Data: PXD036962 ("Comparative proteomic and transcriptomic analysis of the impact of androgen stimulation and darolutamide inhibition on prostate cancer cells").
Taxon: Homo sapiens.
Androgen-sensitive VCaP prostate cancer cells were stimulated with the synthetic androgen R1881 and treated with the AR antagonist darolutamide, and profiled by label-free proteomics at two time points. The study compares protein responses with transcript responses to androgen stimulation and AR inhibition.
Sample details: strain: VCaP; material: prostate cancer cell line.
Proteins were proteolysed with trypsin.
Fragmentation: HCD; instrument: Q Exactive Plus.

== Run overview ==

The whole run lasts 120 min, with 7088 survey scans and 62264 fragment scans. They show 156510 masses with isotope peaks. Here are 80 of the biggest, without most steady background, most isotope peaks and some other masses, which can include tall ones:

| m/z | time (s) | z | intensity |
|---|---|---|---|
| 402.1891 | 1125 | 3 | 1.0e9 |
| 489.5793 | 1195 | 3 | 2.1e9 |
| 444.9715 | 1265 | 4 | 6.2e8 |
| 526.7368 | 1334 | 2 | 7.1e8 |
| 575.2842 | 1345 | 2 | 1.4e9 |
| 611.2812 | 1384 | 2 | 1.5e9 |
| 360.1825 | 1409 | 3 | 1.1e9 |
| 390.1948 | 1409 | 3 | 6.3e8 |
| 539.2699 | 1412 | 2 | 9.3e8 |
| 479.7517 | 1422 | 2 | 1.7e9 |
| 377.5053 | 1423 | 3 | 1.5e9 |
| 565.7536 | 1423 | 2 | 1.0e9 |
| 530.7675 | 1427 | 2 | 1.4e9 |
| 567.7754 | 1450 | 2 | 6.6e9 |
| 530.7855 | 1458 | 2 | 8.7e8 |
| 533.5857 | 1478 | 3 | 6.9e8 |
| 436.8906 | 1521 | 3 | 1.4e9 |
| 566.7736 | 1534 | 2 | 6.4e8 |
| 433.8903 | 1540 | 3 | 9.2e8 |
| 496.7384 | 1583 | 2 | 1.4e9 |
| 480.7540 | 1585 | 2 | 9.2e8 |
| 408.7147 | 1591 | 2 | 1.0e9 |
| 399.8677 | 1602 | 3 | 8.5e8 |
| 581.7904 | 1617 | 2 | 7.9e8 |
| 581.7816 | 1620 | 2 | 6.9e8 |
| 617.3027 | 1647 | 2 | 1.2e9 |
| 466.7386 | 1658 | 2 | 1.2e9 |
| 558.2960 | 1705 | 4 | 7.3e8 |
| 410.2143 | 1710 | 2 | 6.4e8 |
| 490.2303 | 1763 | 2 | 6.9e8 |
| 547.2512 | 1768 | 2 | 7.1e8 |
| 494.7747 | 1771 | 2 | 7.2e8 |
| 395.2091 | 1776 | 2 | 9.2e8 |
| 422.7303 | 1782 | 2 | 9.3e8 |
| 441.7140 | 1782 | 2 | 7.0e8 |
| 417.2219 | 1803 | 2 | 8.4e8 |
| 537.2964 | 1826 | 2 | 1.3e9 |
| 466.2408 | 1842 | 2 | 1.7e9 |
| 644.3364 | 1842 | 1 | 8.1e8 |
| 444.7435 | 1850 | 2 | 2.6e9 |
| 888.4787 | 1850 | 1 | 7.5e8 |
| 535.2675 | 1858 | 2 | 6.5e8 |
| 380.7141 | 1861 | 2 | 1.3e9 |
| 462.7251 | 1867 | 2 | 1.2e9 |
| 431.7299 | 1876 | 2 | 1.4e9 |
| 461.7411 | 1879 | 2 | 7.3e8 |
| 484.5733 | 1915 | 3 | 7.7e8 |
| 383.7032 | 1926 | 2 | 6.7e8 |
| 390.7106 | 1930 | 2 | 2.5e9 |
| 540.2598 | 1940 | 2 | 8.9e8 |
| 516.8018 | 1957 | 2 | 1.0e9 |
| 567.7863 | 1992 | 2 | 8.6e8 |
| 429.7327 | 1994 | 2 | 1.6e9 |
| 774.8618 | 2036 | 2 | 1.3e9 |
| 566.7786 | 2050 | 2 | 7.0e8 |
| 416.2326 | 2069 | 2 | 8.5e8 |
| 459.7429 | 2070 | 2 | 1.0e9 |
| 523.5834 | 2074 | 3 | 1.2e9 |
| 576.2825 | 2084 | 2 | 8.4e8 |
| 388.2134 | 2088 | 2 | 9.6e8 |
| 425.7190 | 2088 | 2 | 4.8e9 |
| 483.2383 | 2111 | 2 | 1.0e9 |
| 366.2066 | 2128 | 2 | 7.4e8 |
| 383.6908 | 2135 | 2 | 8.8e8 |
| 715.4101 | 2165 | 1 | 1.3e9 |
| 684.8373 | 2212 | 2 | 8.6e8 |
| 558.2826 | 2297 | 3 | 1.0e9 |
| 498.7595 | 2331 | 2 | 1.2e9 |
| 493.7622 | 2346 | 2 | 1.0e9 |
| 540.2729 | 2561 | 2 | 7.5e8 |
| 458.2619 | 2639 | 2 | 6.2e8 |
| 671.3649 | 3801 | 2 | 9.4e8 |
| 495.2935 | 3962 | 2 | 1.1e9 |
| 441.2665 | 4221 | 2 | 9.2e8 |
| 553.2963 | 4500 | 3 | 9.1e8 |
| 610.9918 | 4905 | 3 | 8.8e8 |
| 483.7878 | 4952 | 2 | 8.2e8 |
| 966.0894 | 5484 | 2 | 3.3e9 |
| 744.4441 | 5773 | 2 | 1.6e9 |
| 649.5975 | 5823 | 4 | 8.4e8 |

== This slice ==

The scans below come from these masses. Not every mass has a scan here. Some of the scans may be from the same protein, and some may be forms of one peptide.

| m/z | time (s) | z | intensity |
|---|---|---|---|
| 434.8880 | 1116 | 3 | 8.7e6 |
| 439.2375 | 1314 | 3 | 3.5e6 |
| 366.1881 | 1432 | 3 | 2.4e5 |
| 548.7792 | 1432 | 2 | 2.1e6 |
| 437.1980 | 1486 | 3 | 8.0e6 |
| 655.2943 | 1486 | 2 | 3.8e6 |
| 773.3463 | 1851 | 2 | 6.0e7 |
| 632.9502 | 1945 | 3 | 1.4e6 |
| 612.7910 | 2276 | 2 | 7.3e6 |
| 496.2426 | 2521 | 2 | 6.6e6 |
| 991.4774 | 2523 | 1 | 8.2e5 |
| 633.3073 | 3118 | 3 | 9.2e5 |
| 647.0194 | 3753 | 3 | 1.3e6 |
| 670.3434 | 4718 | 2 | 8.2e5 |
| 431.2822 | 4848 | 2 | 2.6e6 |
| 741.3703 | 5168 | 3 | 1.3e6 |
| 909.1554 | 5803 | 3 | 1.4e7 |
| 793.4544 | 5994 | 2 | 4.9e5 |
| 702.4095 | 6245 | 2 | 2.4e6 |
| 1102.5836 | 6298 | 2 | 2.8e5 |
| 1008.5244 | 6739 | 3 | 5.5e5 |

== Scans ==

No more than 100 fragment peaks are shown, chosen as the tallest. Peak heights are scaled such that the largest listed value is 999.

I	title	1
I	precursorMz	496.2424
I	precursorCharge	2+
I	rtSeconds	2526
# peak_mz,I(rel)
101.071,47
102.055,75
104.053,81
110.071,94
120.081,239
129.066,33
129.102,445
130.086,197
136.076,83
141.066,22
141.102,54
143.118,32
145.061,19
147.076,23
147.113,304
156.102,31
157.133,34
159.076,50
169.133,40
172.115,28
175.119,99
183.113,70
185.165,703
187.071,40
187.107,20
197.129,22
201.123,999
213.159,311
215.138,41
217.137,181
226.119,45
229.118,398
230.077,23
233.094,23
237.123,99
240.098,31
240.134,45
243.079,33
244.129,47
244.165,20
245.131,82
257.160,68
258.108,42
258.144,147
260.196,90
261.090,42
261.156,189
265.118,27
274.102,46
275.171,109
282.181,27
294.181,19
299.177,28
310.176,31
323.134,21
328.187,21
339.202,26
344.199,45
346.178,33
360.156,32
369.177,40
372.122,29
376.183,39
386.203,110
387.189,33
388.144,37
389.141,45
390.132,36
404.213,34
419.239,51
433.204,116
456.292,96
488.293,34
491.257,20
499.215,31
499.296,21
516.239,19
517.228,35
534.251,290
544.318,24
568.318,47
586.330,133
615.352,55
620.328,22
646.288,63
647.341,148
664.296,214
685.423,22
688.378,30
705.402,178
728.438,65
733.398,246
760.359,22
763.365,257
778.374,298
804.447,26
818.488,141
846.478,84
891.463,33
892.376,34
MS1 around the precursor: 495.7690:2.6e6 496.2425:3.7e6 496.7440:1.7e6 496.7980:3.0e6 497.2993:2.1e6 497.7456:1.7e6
Fragment assignments:
147.113: y1 +K
275.171: y2 +Q
404.213: y3 +E
664.296: y5 +EM
763.365: y6 +V
229.118: b2 +DL
328.187: b3 +V
129.102: y1-H2O
130.086: y1-NH3
257.160: y2-H2O
258.144: y2-NH3
386.203: y3-H2O
387.189: y3-NH3
646.288: y5-H2O
310.176: b3-H2O
201.123: a2
360.156: int. VEM
372.122: int. EME-H2O
390.132: int. EME
101.071: Imm-Q
102.055: Imm-E
104.053: Imm-M
Peptide: DLVEMEQK, probability 0.98
From: Golgin subfamily B member 1 (GOLGB1, Q14789)

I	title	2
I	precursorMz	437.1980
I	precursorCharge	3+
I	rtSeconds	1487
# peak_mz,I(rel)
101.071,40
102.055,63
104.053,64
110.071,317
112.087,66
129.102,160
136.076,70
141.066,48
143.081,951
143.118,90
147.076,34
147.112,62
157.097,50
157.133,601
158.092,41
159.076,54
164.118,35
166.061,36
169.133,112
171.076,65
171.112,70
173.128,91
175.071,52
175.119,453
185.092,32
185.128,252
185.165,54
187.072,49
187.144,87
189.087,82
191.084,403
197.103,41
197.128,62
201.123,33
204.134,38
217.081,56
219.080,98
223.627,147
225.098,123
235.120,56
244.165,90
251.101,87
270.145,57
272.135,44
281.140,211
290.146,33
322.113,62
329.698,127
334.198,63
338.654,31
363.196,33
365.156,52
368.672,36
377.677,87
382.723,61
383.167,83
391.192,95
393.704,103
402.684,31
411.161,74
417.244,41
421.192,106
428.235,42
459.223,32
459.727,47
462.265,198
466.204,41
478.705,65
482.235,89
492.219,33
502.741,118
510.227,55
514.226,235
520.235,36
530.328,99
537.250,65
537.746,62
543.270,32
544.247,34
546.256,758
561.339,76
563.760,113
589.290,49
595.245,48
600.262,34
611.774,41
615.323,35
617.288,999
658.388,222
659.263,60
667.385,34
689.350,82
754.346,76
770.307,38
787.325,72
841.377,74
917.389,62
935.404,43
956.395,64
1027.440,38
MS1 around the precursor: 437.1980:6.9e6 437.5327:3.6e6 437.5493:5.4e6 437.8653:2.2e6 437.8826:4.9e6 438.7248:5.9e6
Fragment assignments:
175.119: y1 +R
290.146: y2 +D
223.627: y3++ +R
281.140: y4++ +D
338.654: y5++ +D
402.684: y6++ +Q
459.223: y7++ +L
502.741: y8++ +S
546.256: y9++ +S
611.774: y10++ +M
219.080: b2 +SM
158.092: y1-NH3
272.135: y2-H2O
428.235: y3-H2O
544.247: y4-NH3
787.325: y6-NH3
537.250: y9-H2O++
537.746: y9-NH3++
191.084: a2
101.071: Imm-Q
104.053: Imm-M
112.087: Imm-R-NH3
Peptide: SMSSLQDDRDR, probability 0.99
From: Golgin subfamily B member 1 (GOLGB1, Q14789)

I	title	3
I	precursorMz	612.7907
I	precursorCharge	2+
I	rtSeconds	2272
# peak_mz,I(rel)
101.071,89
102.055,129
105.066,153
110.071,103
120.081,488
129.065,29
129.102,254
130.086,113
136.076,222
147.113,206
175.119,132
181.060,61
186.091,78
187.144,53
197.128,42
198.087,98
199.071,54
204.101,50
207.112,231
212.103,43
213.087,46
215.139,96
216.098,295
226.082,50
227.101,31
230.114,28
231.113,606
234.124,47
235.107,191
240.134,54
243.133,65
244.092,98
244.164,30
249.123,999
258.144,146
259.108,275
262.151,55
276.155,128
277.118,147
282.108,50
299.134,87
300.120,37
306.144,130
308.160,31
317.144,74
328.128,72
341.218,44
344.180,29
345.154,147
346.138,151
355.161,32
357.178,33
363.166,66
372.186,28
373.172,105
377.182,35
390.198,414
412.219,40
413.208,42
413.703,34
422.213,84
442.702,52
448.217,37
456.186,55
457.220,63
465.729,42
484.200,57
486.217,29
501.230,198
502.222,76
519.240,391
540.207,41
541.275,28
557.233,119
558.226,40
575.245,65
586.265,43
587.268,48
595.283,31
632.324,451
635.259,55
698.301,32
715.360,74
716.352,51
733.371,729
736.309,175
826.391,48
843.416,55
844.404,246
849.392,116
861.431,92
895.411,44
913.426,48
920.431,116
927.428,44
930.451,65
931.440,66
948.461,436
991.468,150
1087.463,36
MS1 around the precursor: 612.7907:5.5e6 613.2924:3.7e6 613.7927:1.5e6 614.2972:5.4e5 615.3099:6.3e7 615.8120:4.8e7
Fragment assignments:
147.113: y1 +K
276.155: y2 +E
390.198: y3 +N
519.240: y4 +E
632.324: y5 +L
733.371: y6 +T
861.431: y7 +Q
948.461: y8 +S
277.118: b2 +EF
129.102: y1-H2O
130.086: y1-NH3
258.144: y2-H2O
372.186: y3-H2O
373.172: y3-NH3
501.230: y4-H2O
715.360: y6-H2O
843.416: y7-H2O
844.404: y7-NH3
422.213: y7-H2O++
930.451: y8-H2O
931.440: y8-NH3
465.729: y8-H2O++
259.108: b2-H2O
346.138: b3-H2O
575.245: b5-H2O
102.055: a1
249.123: a2
187.144: int. TL-CO
197.128: int. TL-H2O
198.087: int. SQ-H2O
207.112: int. FS-CO
212.103: int. QT-H2O
215.139: int. TL
216.098: int. SQ
226.082: int. EN-H2O
230.114: int. QT
235.107: int. FS
243.133: int. LE
244.092: int. EN
299.134: int. SQT-H2O
317.144: int. SQT
344.180: int. TLE
345.154: int. FSQ-H2O
357.178: int. LEN
363.166: int. FSQ
486.217: int. LENE
101.071: Imm-Q
120.081: Imm-F
Peptide: EFSQTLENEK, probability 0.99
From: Golgin subfamily B member 1 (GOLGB1, Q14789)

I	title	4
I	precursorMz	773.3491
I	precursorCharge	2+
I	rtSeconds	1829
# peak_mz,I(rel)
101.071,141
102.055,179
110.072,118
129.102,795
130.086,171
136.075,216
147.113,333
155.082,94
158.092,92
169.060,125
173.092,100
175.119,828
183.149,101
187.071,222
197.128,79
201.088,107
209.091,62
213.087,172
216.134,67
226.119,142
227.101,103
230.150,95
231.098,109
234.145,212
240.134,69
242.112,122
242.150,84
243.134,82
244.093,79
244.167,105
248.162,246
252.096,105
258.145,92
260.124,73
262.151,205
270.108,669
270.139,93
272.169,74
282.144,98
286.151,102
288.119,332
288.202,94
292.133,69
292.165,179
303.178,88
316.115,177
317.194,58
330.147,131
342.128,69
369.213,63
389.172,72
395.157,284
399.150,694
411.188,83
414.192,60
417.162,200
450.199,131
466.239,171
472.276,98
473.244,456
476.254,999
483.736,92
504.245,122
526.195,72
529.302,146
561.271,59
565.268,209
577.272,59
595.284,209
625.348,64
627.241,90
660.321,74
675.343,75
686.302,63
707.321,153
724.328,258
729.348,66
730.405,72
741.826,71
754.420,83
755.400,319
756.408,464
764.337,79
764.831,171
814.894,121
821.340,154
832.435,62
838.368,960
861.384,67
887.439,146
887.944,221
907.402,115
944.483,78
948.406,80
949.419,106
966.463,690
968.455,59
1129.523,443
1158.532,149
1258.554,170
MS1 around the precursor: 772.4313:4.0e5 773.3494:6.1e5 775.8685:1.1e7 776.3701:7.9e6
Fragment assignments:
175.119: y1 +R
303.178: y2 +Q
466.239: y3 +Y
595.284: y4 +E
724.328: y5 +E
838.368: y6 +N
966.463: y7 +K
483.736: y7++
1129.523: y8 +Y
565.268: y8++
187.071: b2 +[+27.9949]-SA
288.119: b3 +T
417.162: b4 +E
158.092: y1-NH3
286.151: y2-NH3
577.272: y4-H2O
821.340: y6-NH3
707.321: y11-NH3++
169.060: b2-H2O
270.108: b3-H2O
399.150: b4-H2O
260.124: a3
764.337: precursor-H2O++
764.831: precursor-NH3++
155.082: int. AT-H2O
173.092: int. AT
213.087: int. TE-H2O
231.098: int. TE
244.093: int. NE
292.165: int. YK
101.071: Imm-Q
102.055: Imm-E
136.075: Imm-Y
Peptide: [+27.9949]-SATEYKNEEYQR, probability 0.90
From: YTH domain-containing protein 1 (YTHDC1, Q96MU7)

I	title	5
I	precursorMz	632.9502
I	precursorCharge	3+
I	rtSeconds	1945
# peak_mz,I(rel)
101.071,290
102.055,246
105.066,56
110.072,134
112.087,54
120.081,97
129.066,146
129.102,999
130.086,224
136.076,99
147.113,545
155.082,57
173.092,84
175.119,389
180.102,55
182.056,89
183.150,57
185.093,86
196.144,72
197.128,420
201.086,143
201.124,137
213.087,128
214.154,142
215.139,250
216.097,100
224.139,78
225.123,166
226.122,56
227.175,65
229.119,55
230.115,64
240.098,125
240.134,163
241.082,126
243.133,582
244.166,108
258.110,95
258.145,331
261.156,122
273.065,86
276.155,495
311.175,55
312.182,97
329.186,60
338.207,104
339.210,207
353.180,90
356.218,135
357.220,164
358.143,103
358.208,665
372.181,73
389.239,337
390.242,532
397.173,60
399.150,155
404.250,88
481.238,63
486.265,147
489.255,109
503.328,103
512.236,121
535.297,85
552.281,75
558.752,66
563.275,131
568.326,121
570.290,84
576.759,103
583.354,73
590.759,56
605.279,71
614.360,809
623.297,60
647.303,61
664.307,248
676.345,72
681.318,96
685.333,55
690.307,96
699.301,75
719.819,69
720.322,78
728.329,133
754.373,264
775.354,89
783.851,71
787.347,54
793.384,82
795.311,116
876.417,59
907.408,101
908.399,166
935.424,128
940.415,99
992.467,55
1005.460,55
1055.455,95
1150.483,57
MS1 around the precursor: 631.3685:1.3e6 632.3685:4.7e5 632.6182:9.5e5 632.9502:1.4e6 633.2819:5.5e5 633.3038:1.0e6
Fragment assignments:
147.113: y1 +K
276.155: y2 +E
404.250: y3 +K
535.297: y4 +M
793.384: y6 +EE
940.415: y7 +M[+15.9949]
699.301: y11++
570.290: b5
129.102: y1-H2O
130.086: y1-NH3
258.145: y2-H2O
647.303: y5-NH3
775.354: y6-H2O
876.417: y7-CH4SO
1005.460: y8-CH4SO
690.307: y11-H2O++
224.139: b2-H2O
225.123: b2-NH3
353.180: b3-NH3
481.238: b4-H2O
552.281: b5-H2O
681.318: b6-H2O
101.071: a1
214.154: a2
102.055: Imm-E
Peptide: QLQEAEQEM[+15.9949]EEMKEK at M+1, probability 0.99
From: Golgin subfamily B member 1 (GOLGB1, Q14789)

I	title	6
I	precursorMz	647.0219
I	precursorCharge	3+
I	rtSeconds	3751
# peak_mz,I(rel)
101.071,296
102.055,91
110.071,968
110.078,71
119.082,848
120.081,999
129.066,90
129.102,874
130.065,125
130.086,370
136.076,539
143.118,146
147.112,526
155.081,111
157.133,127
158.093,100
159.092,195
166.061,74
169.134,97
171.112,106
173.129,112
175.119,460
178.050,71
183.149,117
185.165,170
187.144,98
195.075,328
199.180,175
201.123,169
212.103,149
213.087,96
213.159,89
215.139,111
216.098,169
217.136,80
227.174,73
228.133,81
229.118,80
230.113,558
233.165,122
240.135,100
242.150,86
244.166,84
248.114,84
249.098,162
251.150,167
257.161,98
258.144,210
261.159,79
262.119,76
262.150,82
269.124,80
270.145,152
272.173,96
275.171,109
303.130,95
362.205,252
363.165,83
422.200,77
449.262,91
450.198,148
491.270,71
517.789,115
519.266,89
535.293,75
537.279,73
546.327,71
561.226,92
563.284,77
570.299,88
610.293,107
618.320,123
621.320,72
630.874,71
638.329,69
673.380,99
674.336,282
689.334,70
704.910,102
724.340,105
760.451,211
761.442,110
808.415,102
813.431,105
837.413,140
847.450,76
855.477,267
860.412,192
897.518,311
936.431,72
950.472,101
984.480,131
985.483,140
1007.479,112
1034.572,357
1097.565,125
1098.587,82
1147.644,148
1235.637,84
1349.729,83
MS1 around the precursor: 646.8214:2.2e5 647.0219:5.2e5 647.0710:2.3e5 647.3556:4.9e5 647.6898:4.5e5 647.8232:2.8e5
Fragment assignments:
147.112: y1 +K
275.171: y2 +Q
362.205: y3 +S
546.327: y5 +AL
760.451: y7 +LT
897.518: y8 +H
449.262: y8++
1034.572: y9 +H
517.789: y9++
1147.644: y10 +I
630.874: y11++ +L
761.442: y13++ +NF
855.477: y15++ +ST
230.113: b2 +TQ
129.102: y1-H2O
130.086: y1-NH3
257.161: y2-H2O
258.144: y2-NH3
212.103: b2-H2O
213.087: b2-NH3
638.329: b11-NH3++
303.130: int. STN
363.165: int. TNF
450.198: int. STNF
101.071: Imm-Q
110.071: Imm-H
120.081: Imm-F
Peptide: TQSTNFLIHHLTALSQK, probability 0.99
From: Unconventional myosin-IXa (MYO9A, B2RTY4)

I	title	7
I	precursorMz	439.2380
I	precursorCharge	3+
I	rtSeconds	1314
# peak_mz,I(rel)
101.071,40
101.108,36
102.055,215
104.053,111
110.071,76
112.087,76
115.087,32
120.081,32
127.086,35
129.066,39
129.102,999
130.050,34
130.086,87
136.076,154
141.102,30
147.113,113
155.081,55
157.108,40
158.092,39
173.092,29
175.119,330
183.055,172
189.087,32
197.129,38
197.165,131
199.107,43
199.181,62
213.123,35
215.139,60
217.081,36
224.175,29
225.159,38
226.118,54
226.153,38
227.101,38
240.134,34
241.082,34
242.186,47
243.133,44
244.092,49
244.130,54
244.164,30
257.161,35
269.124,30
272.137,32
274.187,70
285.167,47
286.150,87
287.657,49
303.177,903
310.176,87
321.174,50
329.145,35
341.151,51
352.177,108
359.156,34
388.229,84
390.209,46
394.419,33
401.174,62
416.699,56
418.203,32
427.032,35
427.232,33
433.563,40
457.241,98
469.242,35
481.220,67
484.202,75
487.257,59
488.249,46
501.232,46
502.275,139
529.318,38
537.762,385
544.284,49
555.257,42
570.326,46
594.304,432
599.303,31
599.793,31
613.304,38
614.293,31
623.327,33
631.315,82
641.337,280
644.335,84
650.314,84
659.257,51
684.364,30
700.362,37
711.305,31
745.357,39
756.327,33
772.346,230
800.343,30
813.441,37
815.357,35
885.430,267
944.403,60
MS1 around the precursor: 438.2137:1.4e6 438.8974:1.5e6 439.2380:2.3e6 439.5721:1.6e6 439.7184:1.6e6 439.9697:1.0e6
Fragment assignments:
175.119: y1 +R
303.177: y2 +Q
418.203: y3 +D
287.657: y4++ +R
352.177: y5++ +E
416.699: y6++ +E
481.220: y7++ +E
537.762: y8++ +L
594.304: y9++ +L
242.186: b2 +KL
157.108: y1-H2O
158.092: y1-NH3
285.167: y2-H2O
286.150: y2-NH3
401.174: y3-NH3
815.357: y6-NH3
944.403: y7-NH3
224.175: b2-H2O
225.159: b2-NH3
101.108: a1
433.563: precursor-NH3+++
101.071: Imm-Q
102.055: Imm-E
112.087: Imm-R-NH3
Peptide: KLLEEERDQR, probability 0.99
From: Golgin subfamily B member 1 (GOLGB1, Q14789)

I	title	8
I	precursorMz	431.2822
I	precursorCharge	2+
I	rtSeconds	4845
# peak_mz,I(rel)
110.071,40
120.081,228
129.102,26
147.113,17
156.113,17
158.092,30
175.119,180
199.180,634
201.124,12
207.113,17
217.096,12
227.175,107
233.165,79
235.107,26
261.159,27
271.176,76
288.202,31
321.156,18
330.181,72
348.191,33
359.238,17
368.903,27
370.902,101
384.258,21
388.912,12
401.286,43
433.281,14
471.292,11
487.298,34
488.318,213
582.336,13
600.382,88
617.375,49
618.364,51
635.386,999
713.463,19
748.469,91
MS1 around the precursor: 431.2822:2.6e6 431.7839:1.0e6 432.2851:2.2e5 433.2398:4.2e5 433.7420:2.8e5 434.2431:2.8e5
Fragment assignments:
175.119: y1 +R
288.202: y2 +L
401.286: y3 +L
488.318: y4 +S
635.386: y5 +F
748.469: y6 +I
227.175: b2 +LI
158.092: y1-NH3
271.176: y2-NH3
384.258: y3-NH3
471.292: y4-NH3
617.375: y5-H2O
618.364: y5-NH3
199.180: a2
201.124: int. SL
207.113: int. FS-CO
217.096: int. FS-H2O
233.165: int. IF-CO
235.107: int. FS
261.159: int. IF
330.181: int. IFS-H2O
348.191: int. IFS
120.081: Imm-F
Peptide: LIFSLLR, probability 0.95
From: DnaJ homolog subfamily C member 13 (DNAJC13, O75165) (or a close relative)

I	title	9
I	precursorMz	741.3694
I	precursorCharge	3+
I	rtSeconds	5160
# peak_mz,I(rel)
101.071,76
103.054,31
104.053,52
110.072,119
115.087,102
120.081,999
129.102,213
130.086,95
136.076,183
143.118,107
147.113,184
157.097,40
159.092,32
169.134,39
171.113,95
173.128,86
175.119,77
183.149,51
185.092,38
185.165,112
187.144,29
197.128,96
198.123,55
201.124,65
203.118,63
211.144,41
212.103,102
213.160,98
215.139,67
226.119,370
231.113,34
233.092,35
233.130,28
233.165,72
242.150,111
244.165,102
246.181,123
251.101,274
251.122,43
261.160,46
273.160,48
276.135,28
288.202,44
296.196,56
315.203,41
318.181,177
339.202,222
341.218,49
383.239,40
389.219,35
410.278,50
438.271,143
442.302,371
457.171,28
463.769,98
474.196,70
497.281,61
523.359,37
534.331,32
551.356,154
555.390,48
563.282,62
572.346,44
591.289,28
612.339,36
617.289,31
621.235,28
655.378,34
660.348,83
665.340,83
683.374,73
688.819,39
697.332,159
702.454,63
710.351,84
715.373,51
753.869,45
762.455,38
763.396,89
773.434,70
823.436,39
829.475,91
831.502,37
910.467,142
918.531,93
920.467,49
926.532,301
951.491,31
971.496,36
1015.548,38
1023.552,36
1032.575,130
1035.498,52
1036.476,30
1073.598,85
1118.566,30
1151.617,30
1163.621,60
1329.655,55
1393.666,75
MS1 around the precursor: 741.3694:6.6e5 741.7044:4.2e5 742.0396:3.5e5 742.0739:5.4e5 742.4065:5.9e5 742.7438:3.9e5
Fragment assignments:
147.113: y1 +K
246.181: y2 +V
383.239: y3 +H
497.281: y4 +N
660.348: y5 +Y
773.434: y6 +L
920.467: y7 +M[+15.9949]
1035.498: y8 +D
1393.666: y11 +PNF
697.332: y11++
753.869: y12++ +L
617.289: b5
129.102: y1-H2O
130.086: y1-NH3
971.496: y8-CH4SO
1118.566: y9-CH4SO
1329.655: y11-CH4SO
688.819: y11-NH3++
251.101: a2
339.202: int. PQL
341.218: int. QLV
438.271: int. PQLV
474.196: int. PNFD
551.356: int. PQLVL
621.235: int. PNFDM[+15.9949]
101.071: Imm-Q
104.053: Imm-M
110.072: Imm-H
120.081: Imm-F
136.076: Imm-Y
Peptide: DYPQLVLPNFDM[+15.9949]LYNHVK, probability 0.99
From: Exportin-5 (XPO5, Q9HAV4)
Probably mixed in: SIKDYGVFIQFPSGLSGLAPK/3 at m/z 742.08, with b2 201.124, y2 244.165, y3 315.203, b7 763.396, y9 829.475, b8 910.467, y10 926.532, b9 1023.552, y11 1073.598, b10 1151.617

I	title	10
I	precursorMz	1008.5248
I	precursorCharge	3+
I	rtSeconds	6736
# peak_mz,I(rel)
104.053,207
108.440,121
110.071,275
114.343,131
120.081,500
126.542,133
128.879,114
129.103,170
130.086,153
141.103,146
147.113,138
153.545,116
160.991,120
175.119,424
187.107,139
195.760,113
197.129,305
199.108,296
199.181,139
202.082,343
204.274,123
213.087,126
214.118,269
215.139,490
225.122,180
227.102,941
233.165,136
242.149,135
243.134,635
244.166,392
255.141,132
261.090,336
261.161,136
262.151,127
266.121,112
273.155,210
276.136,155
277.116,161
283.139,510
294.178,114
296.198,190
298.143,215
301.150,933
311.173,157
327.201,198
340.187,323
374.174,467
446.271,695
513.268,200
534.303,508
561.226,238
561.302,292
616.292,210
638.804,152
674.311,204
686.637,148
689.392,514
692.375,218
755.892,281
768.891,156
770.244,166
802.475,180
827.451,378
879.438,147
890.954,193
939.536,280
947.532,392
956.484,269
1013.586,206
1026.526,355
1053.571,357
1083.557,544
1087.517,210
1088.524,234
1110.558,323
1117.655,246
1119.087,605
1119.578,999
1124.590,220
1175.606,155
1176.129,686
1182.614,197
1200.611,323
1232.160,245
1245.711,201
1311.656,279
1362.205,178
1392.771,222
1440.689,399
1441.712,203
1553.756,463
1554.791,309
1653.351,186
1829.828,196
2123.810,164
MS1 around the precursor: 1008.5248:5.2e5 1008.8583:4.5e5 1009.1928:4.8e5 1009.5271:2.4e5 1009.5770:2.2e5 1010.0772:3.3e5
Fragment assignments:
175.119: y1 +R
262.151: y2 +S
446.271: y4 +AL
561.302: y5 +D
689.392: y6 +K
802.475: y7 +I
939.536: y8 +H
1053.571: y9 +N
1182.614: y10 +E
1311.656: y11 +E
1440.689: y12 +E
890.954: y15++ +NIL
1026.526: y18++ +GTL
1083.557: y19++ +N
1119.087: y20++ +A
1175.606: y21++ +I
1232.160: y22++ +L
1362.205: y24++ +ME
202.082: b2 +NS
301.150: b3 +V
561.226: b5 +ME
674.311: b6 +L
768.891: y13-NH3++
1110.558: y20-NH3++
283.139: b3-H2O
273.155: a3
374.174: int. MEL
104.053: Imm-M
110.071: Imm-H
Peptide: NSVMELIANGTLNILEEENHIKDALSR, probability 0.99
From: Exportin-5 (XPO5, Q9HAV4)

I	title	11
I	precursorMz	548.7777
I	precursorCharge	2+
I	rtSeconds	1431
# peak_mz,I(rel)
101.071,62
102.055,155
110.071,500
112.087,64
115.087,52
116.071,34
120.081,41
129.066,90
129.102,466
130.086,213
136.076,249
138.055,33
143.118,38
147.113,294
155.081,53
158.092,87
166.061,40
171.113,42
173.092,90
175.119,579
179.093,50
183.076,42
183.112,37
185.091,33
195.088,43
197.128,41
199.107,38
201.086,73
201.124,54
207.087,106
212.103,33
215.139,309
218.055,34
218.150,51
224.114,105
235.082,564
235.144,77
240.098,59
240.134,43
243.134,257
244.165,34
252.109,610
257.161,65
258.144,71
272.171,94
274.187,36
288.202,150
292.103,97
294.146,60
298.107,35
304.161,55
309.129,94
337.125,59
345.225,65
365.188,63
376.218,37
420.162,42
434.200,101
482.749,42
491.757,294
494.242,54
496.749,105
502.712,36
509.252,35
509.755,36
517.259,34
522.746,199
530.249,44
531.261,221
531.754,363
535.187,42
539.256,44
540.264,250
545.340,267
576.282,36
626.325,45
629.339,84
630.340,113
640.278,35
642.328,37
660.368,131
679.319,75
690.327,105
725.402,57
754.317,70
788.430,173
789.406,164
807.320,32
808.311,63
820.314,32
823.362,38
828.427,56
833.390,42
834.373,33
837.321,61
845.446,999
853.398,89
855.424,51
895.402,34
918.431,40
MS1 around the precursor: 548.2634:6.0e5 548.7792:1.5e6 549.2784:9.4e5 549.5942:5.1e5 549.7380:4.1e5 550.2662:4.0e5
Fragment assignments:
175.119: y1 +R
274.187: y2 +V
345.225: y3 +A
545.340: y5 +SL
660.368: y6 +D
788.430: y7 +Q
845.446: y8 +G
491.757: y9++ +H
252.109: b2 +NH
309.129: b3 +G
823.362: b8
158.092: y1-NH3
257.161: y2-NH3
828.427: y8-NH3
482.749: y9-H2O++
235.082: b2-NH3
292.103: b3-NH3
420.162: b4-NH3
535.187: b5-NH3
224.114: a2
540.264: precursor-NH3++
143.118: int. AV-CO
171.113: int. AV
183.112: int. SL-H2O
195.088: int. HG
201.124: int. SL
101.071: Imm-Q
110.071: Imm-H
112.087: Imm-R-NH3
Peptide: NHGQDSLAVR, probability 0.99
From: Probable proton-coupled zinc antiporter SLC30A4 (SLC30A4, O14863)

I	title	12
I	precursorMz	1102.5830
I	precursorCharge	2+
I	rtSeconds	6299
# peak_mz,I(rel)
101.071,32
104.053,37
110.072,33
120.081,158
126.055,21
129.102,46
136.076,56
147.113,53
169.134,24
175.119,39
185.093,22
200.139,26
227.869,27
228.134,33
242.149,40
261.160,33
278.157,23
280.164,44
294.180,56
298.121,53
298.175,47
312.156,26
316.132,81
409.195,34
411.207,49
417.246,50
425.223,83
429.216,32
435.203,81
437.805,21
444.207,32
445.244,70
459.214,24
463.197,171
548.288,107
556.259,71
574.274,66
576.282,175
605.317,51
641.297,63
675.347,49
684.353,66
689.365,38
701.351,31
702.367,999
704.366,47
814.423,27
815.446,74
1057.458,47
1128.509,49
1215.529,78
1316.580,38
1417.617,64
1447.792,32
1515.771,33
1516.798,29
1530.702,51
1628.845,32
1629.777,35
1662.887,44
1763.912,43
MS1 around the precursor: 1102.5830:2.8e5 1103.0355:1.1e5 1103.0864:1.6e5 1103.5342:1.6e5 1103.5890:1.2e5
Fragment assignments:
147.113: y1 +K
278.157: y2 +M
409.195: y3 +M
605.317: y5 +PV
702.367: y6 +P
815.446: y7 +I
1515.771: y14
1628.845: y15 +I
316.132: b3 +MPS
429.216: b4 +L
576.282: b5 +F
689.365: b6 +I
129.102: y1-H2O
298.121: b3-H2O
411.207: b4-H2O
548.288: a5
185.093: int. PS
242.149: int. QL
261.160: int. LF
280.164: int. PSL-H2O
294.180: int. PPV
298.175: int. PSL
425.223: int. PPVM
444.207: int. LSDQ
445.244: int. PSLF
556.259: int. PPVMM
101.071: Imm-Q
104.053: Imm-M
120.081: Imm-F
Peptide: MPSLFISGLSDQLIPPVMMK, probability 0.99
From: Protein ABHD13 (ABHD13, Q7L211)

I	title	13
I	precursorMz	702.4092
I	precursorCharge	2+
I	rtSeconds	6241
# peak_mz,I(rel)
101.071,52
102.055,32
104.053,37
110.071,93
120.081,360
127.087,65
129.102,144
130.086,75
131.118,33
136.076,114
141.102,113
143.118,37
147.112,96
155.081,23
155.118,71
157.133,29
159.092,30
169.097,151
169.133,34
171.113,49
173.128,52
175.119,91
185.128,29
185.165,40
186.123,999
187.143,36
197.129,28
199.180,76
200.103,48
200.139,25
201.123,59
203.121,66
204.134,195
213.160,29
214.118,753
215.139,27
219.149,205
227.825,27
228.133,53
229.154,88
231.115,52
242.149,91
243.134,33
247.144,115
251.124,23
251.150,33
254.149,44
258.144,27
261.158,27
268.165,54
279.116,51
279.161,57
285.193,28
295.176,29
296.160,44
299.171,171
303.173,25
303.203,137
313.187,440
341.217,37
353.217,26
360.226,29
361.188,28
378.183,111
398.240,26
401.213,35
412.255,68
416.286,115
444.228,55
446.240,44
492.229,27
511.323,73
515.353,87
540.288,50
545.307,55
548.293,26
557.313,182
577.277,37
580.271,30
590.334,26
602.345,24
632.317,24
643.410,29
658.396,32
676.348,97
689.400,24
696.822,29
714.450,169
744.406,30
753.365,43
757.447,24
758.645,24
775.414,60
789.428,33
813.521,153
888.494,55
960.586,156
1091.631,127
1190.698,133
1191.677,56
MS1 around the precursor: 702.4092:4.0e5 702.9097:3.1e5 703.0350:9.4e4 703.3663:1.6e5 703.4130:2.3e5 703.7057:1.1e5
Fragment assignments:
147.112: y1 +K
204.134: y2 +G
303.203: y3 +V
416.286: y4 +L
515.353: y5 +V
643.410: y6 +Q
714.450: y7 +A
813.521: y8 +V
960.586: y9 +F
1091.631: y10 +M
1190.698: y11 +V
214.118: b2 +NV
313.187: b3 +V
444.228: b4 +M
129.102: y1-H2O
130.086: y1-NH3
295.176: b3-H2O
296.160: b3-NH3
186.123: a2
285.193: a3
143.118: int. VA-CO
171.113: int. VA
185.165: int. VL-CO
200.103: int. AQ
200.139: int. QV-CO
203.121: int. VM-CO
213.160: int. VL
219.149: int. FV-CO
228.133: int. QV
231.115: int. VM
247.144: int. FV
279.116: int. MF
299.171: int. VAQ
341.217: int. QVL
378.183: int. VMF
398.240: int. VAQV
412.255: int. AQVL
446.240: int. FVAQ
101.071: Imm-Q
104.053: Imm-M
120.081: Imm-F
Peptide: NVVMFVAQVLVGK, probability 0.99
From: Zinc finger CCCH-type antiviral protein 1 (ZC3HAV1, Q7Z2W4)

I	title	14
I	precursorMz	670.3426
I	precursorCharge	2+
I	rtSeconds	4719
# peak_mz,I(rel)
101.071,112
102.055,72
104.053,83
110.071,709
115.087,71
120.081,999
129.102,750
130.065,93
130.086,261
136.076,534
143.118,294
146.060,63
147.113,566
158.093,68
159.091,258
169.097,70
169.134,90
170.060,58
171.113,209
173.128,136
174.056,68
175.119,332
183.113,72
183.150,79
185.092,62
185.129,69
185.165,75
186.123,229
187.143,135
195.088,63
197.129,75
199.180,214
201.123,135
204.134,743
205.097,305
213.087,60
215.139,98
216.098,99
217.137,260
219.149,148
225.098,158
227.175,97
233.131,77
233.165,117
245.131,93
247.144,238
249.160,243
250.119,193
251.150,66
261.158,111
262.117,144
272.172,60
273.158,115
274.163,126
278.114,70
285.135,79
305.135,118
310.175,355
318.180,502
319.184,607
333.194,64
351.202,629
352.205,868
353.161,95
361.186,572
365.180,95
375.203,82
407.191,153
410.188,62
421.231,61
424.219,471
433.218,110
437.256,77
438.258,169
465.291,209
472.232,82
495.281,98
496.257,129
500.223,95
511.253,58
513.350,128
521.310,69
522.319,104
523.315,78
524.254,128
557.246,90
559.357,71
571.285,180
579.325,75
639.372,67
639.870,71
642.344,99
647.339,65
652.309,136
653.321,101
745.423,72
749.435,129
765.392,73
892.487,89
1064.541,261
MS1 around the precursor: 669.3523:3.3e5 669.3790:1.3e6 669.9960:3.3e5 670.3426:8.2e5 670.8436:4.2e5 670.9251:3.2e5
Fragment assignments:
147.113: y1 +K
204.134: y2 +G
261.158: y3 +G
245.131: b2 +MI
129.102: y1-H2O
130.086: y1-NH3
186.123: y2-H2O
217.137: a2
104.053: Imm-M
159.091: Imm-W
Peptide: MILSTISWM[+15.9949]GGK, probability 0.85; else M[+15.9949]ILSTISWMGGK, probability 0.05
The fragments leave the site open.
From: Cell cycle control protein 50A (TMEM30A, Q9NV96)

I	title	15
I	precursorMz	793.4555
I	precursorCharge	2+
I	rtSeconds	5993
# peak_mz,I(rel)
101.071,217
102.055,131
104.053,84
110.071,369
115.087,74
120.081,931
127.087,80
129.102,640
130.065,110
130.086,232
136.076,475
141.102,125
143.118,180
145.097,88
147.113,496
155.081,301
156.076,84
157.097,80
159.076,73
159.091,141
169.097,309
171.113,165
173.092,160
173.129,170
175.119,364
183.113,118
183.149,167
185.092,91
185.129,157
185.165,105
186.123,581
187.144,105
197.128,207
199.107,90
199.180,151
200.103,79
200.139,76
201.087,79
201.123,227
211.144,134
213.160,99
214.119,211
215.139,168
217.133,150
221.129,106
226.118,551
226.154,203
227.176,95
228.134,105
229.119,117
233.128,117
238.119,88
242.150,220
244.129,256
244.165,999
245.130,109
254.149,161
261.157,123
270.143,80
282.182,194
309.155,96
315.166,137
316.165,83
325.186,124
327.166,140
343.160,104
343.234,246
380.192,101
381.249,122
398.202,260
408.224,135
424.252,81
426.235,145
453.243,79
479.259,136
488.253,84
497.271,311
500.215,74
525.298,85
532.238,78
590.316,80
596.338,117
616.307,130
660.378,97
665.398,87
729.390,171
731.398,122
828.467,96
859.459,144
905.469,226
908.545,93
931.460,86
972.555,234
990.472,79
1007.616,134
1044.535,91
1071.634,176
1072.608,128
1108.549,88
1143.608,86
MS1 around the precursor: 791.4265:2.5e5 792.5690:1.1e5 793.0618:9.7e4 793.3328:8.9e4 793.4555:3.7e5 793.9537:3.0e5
Fragment assignments:
147.113: y1 +K
244.165: y2 +P
343.234: y3 +V
660.378: y6 +M[+15.9949]GL
972.555: y9 +LQA
173.092: b2 +AT
244.129: b3 +A
315.166: b4 +A
129.102: y1-H2O
130.086: y1-NH3
226.154: y2-H2O
155.081: b2-H2O
226.118: b3-H2O
398.202: b5-H2O
497.271: b6-H2O
596.338: b7-H2O
145.097: a2
101.071: Imm-Q
104.053: Imm-M
Peptide: ATAATVVLQAM[+15.9949]GLVPK, probability 0.99
From: Isoform A of Protein SON (SON, P18583-2)

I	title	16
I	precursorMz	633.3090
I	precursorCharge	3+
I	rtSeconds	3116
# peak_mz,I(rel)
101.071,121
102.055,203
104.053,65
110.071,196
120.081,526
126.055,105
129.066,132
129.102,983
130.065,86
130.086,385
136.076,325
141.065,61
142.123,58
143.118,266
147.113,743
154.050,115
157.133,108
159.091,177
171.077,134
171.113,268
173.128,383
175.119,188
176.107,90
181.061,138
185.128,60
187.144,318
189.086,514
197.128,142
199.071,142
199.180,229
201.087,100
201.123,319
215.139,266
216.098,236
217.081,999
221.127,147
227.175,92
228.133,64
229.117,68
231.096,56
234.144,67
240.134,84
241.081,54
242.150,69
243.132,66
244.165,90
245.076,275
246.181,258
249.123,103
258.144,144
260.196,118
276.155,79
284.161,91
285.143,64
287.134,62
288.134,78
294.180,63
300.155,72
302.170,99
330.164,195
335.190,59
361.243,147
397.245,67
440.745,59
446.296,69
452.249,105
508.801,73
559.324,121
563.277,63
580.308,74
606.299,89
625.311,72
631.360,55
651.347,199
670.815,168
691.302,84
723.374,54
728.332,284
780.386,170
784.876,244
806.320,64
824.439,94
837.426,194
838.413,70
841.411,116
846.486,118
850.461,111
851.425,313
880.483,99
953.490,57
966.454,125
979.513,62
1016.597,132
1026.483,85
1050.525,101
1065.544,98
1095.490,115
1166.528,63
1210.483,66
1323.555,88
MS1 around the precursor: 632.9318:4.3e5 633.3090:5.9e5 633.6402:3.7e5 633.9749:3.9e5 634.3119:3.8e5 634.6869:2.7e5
Fragment assignments:
147.113: y1 +K
246.181: y2 +V
173.128: y3++ +V
446.296: y4 +T
880.483: y7 +YRD
440.745: y7++
606.299: y10++ +SED
670.815: y11++ +E
728.332: y12++ +D
784.876: y13++ +L
841.411: y14++ +I
217.081: b2 +SE
330.164: b3 +I
129.102: y1-H2O
130.086: y1-NH3
215.139: y4-NH3++
199.071: b2-H2O
189.086: a2
302.170: a3
102.055: Imm-E
136.076: Imm-Y
Peptide: SEILDESEDYRDTVVK, probability 0.99
From: Metal transporter CNNM3 (CNNM3, Q8NE01)

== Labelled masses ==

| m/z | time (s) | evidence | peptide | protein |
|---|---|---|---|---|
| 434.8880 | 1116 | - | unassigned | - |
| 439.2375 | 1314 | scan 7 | KLLEEERDQR | GOLGB1 |
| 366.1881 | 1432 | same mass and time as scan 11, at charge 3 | NHGQDSLAVR | SLC30A4 |
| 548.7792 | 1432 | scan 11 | NHGQDSLAVR | SLC30A4 |
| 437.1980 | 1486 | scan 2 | SMSSLQDDRDR | GOLGB1 |
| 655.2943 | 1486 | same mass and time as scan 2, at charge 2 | SMSSLQDDRDR | GOLGB1 |
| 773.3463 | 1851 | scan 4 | [+27.9949]-SATEYKNEEYQR | YTHDC1 |
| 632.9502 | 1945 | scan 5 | QLQEAEQEM[+15.9949]EEMKEK at M+1 | GOLGB1 |
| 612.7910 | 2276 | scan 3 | EFSQTLENEK | GOLGB1 |
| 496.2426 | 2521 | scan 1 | DLVEMEQK | GOLGB1 |
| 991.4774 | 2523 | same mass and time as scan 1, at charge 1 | DLVEMEQK | GOLGB1 |
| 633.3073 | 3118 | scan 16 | SEILDESEDYRDTVVK | CNNM3 |
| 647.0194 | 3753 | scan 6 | TQSTNFLIHHLTALSQK | MYO9A |
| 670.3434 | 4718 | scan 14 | MILSTISWM[+15.9949]GGK (site uncertain) | TMEM30A |
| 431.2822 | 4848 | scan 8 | LIFSLLR | DNAJC13 (or a close relative) |
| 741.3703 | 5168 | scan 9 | DYPQLVLPNFDM[+15.9949]LYNHVK | XPO5 |
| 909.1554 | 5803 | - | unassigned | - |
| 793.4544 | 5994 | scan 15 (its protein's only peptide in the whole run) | ATAATVVLQAM[+15.9949]GLVPK | SON (rests on one peptide) |
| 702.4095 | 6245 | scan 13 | NVVMFVAQVLVGK | ZC3HAV1 |
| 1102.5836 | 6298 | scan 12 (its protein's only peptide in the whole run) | MPSLFISGLSDQLIPPVMMK | ABHD13 (rests on one peptide) |
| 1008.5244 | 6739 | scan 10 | NSVMELIANGTLNILEEENHIKDALSR | XPO5 |

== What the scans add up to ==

- Scans 1, 2, 3, 5 and 7: 5 peptides of Golgin subfamily B member 1 (GOLGB1, Q14789). These scans cover residues 1663-1677, 1861-1870, 2193-2203, 2711-2718 and 3155-3164 of its 3259 residues.
- Scans 9 and 10: 2 peptides of Exportin-5 (XPO5, Q9HAV4). These scans cover residues 92-118 and 614-631 of its 1204 residues.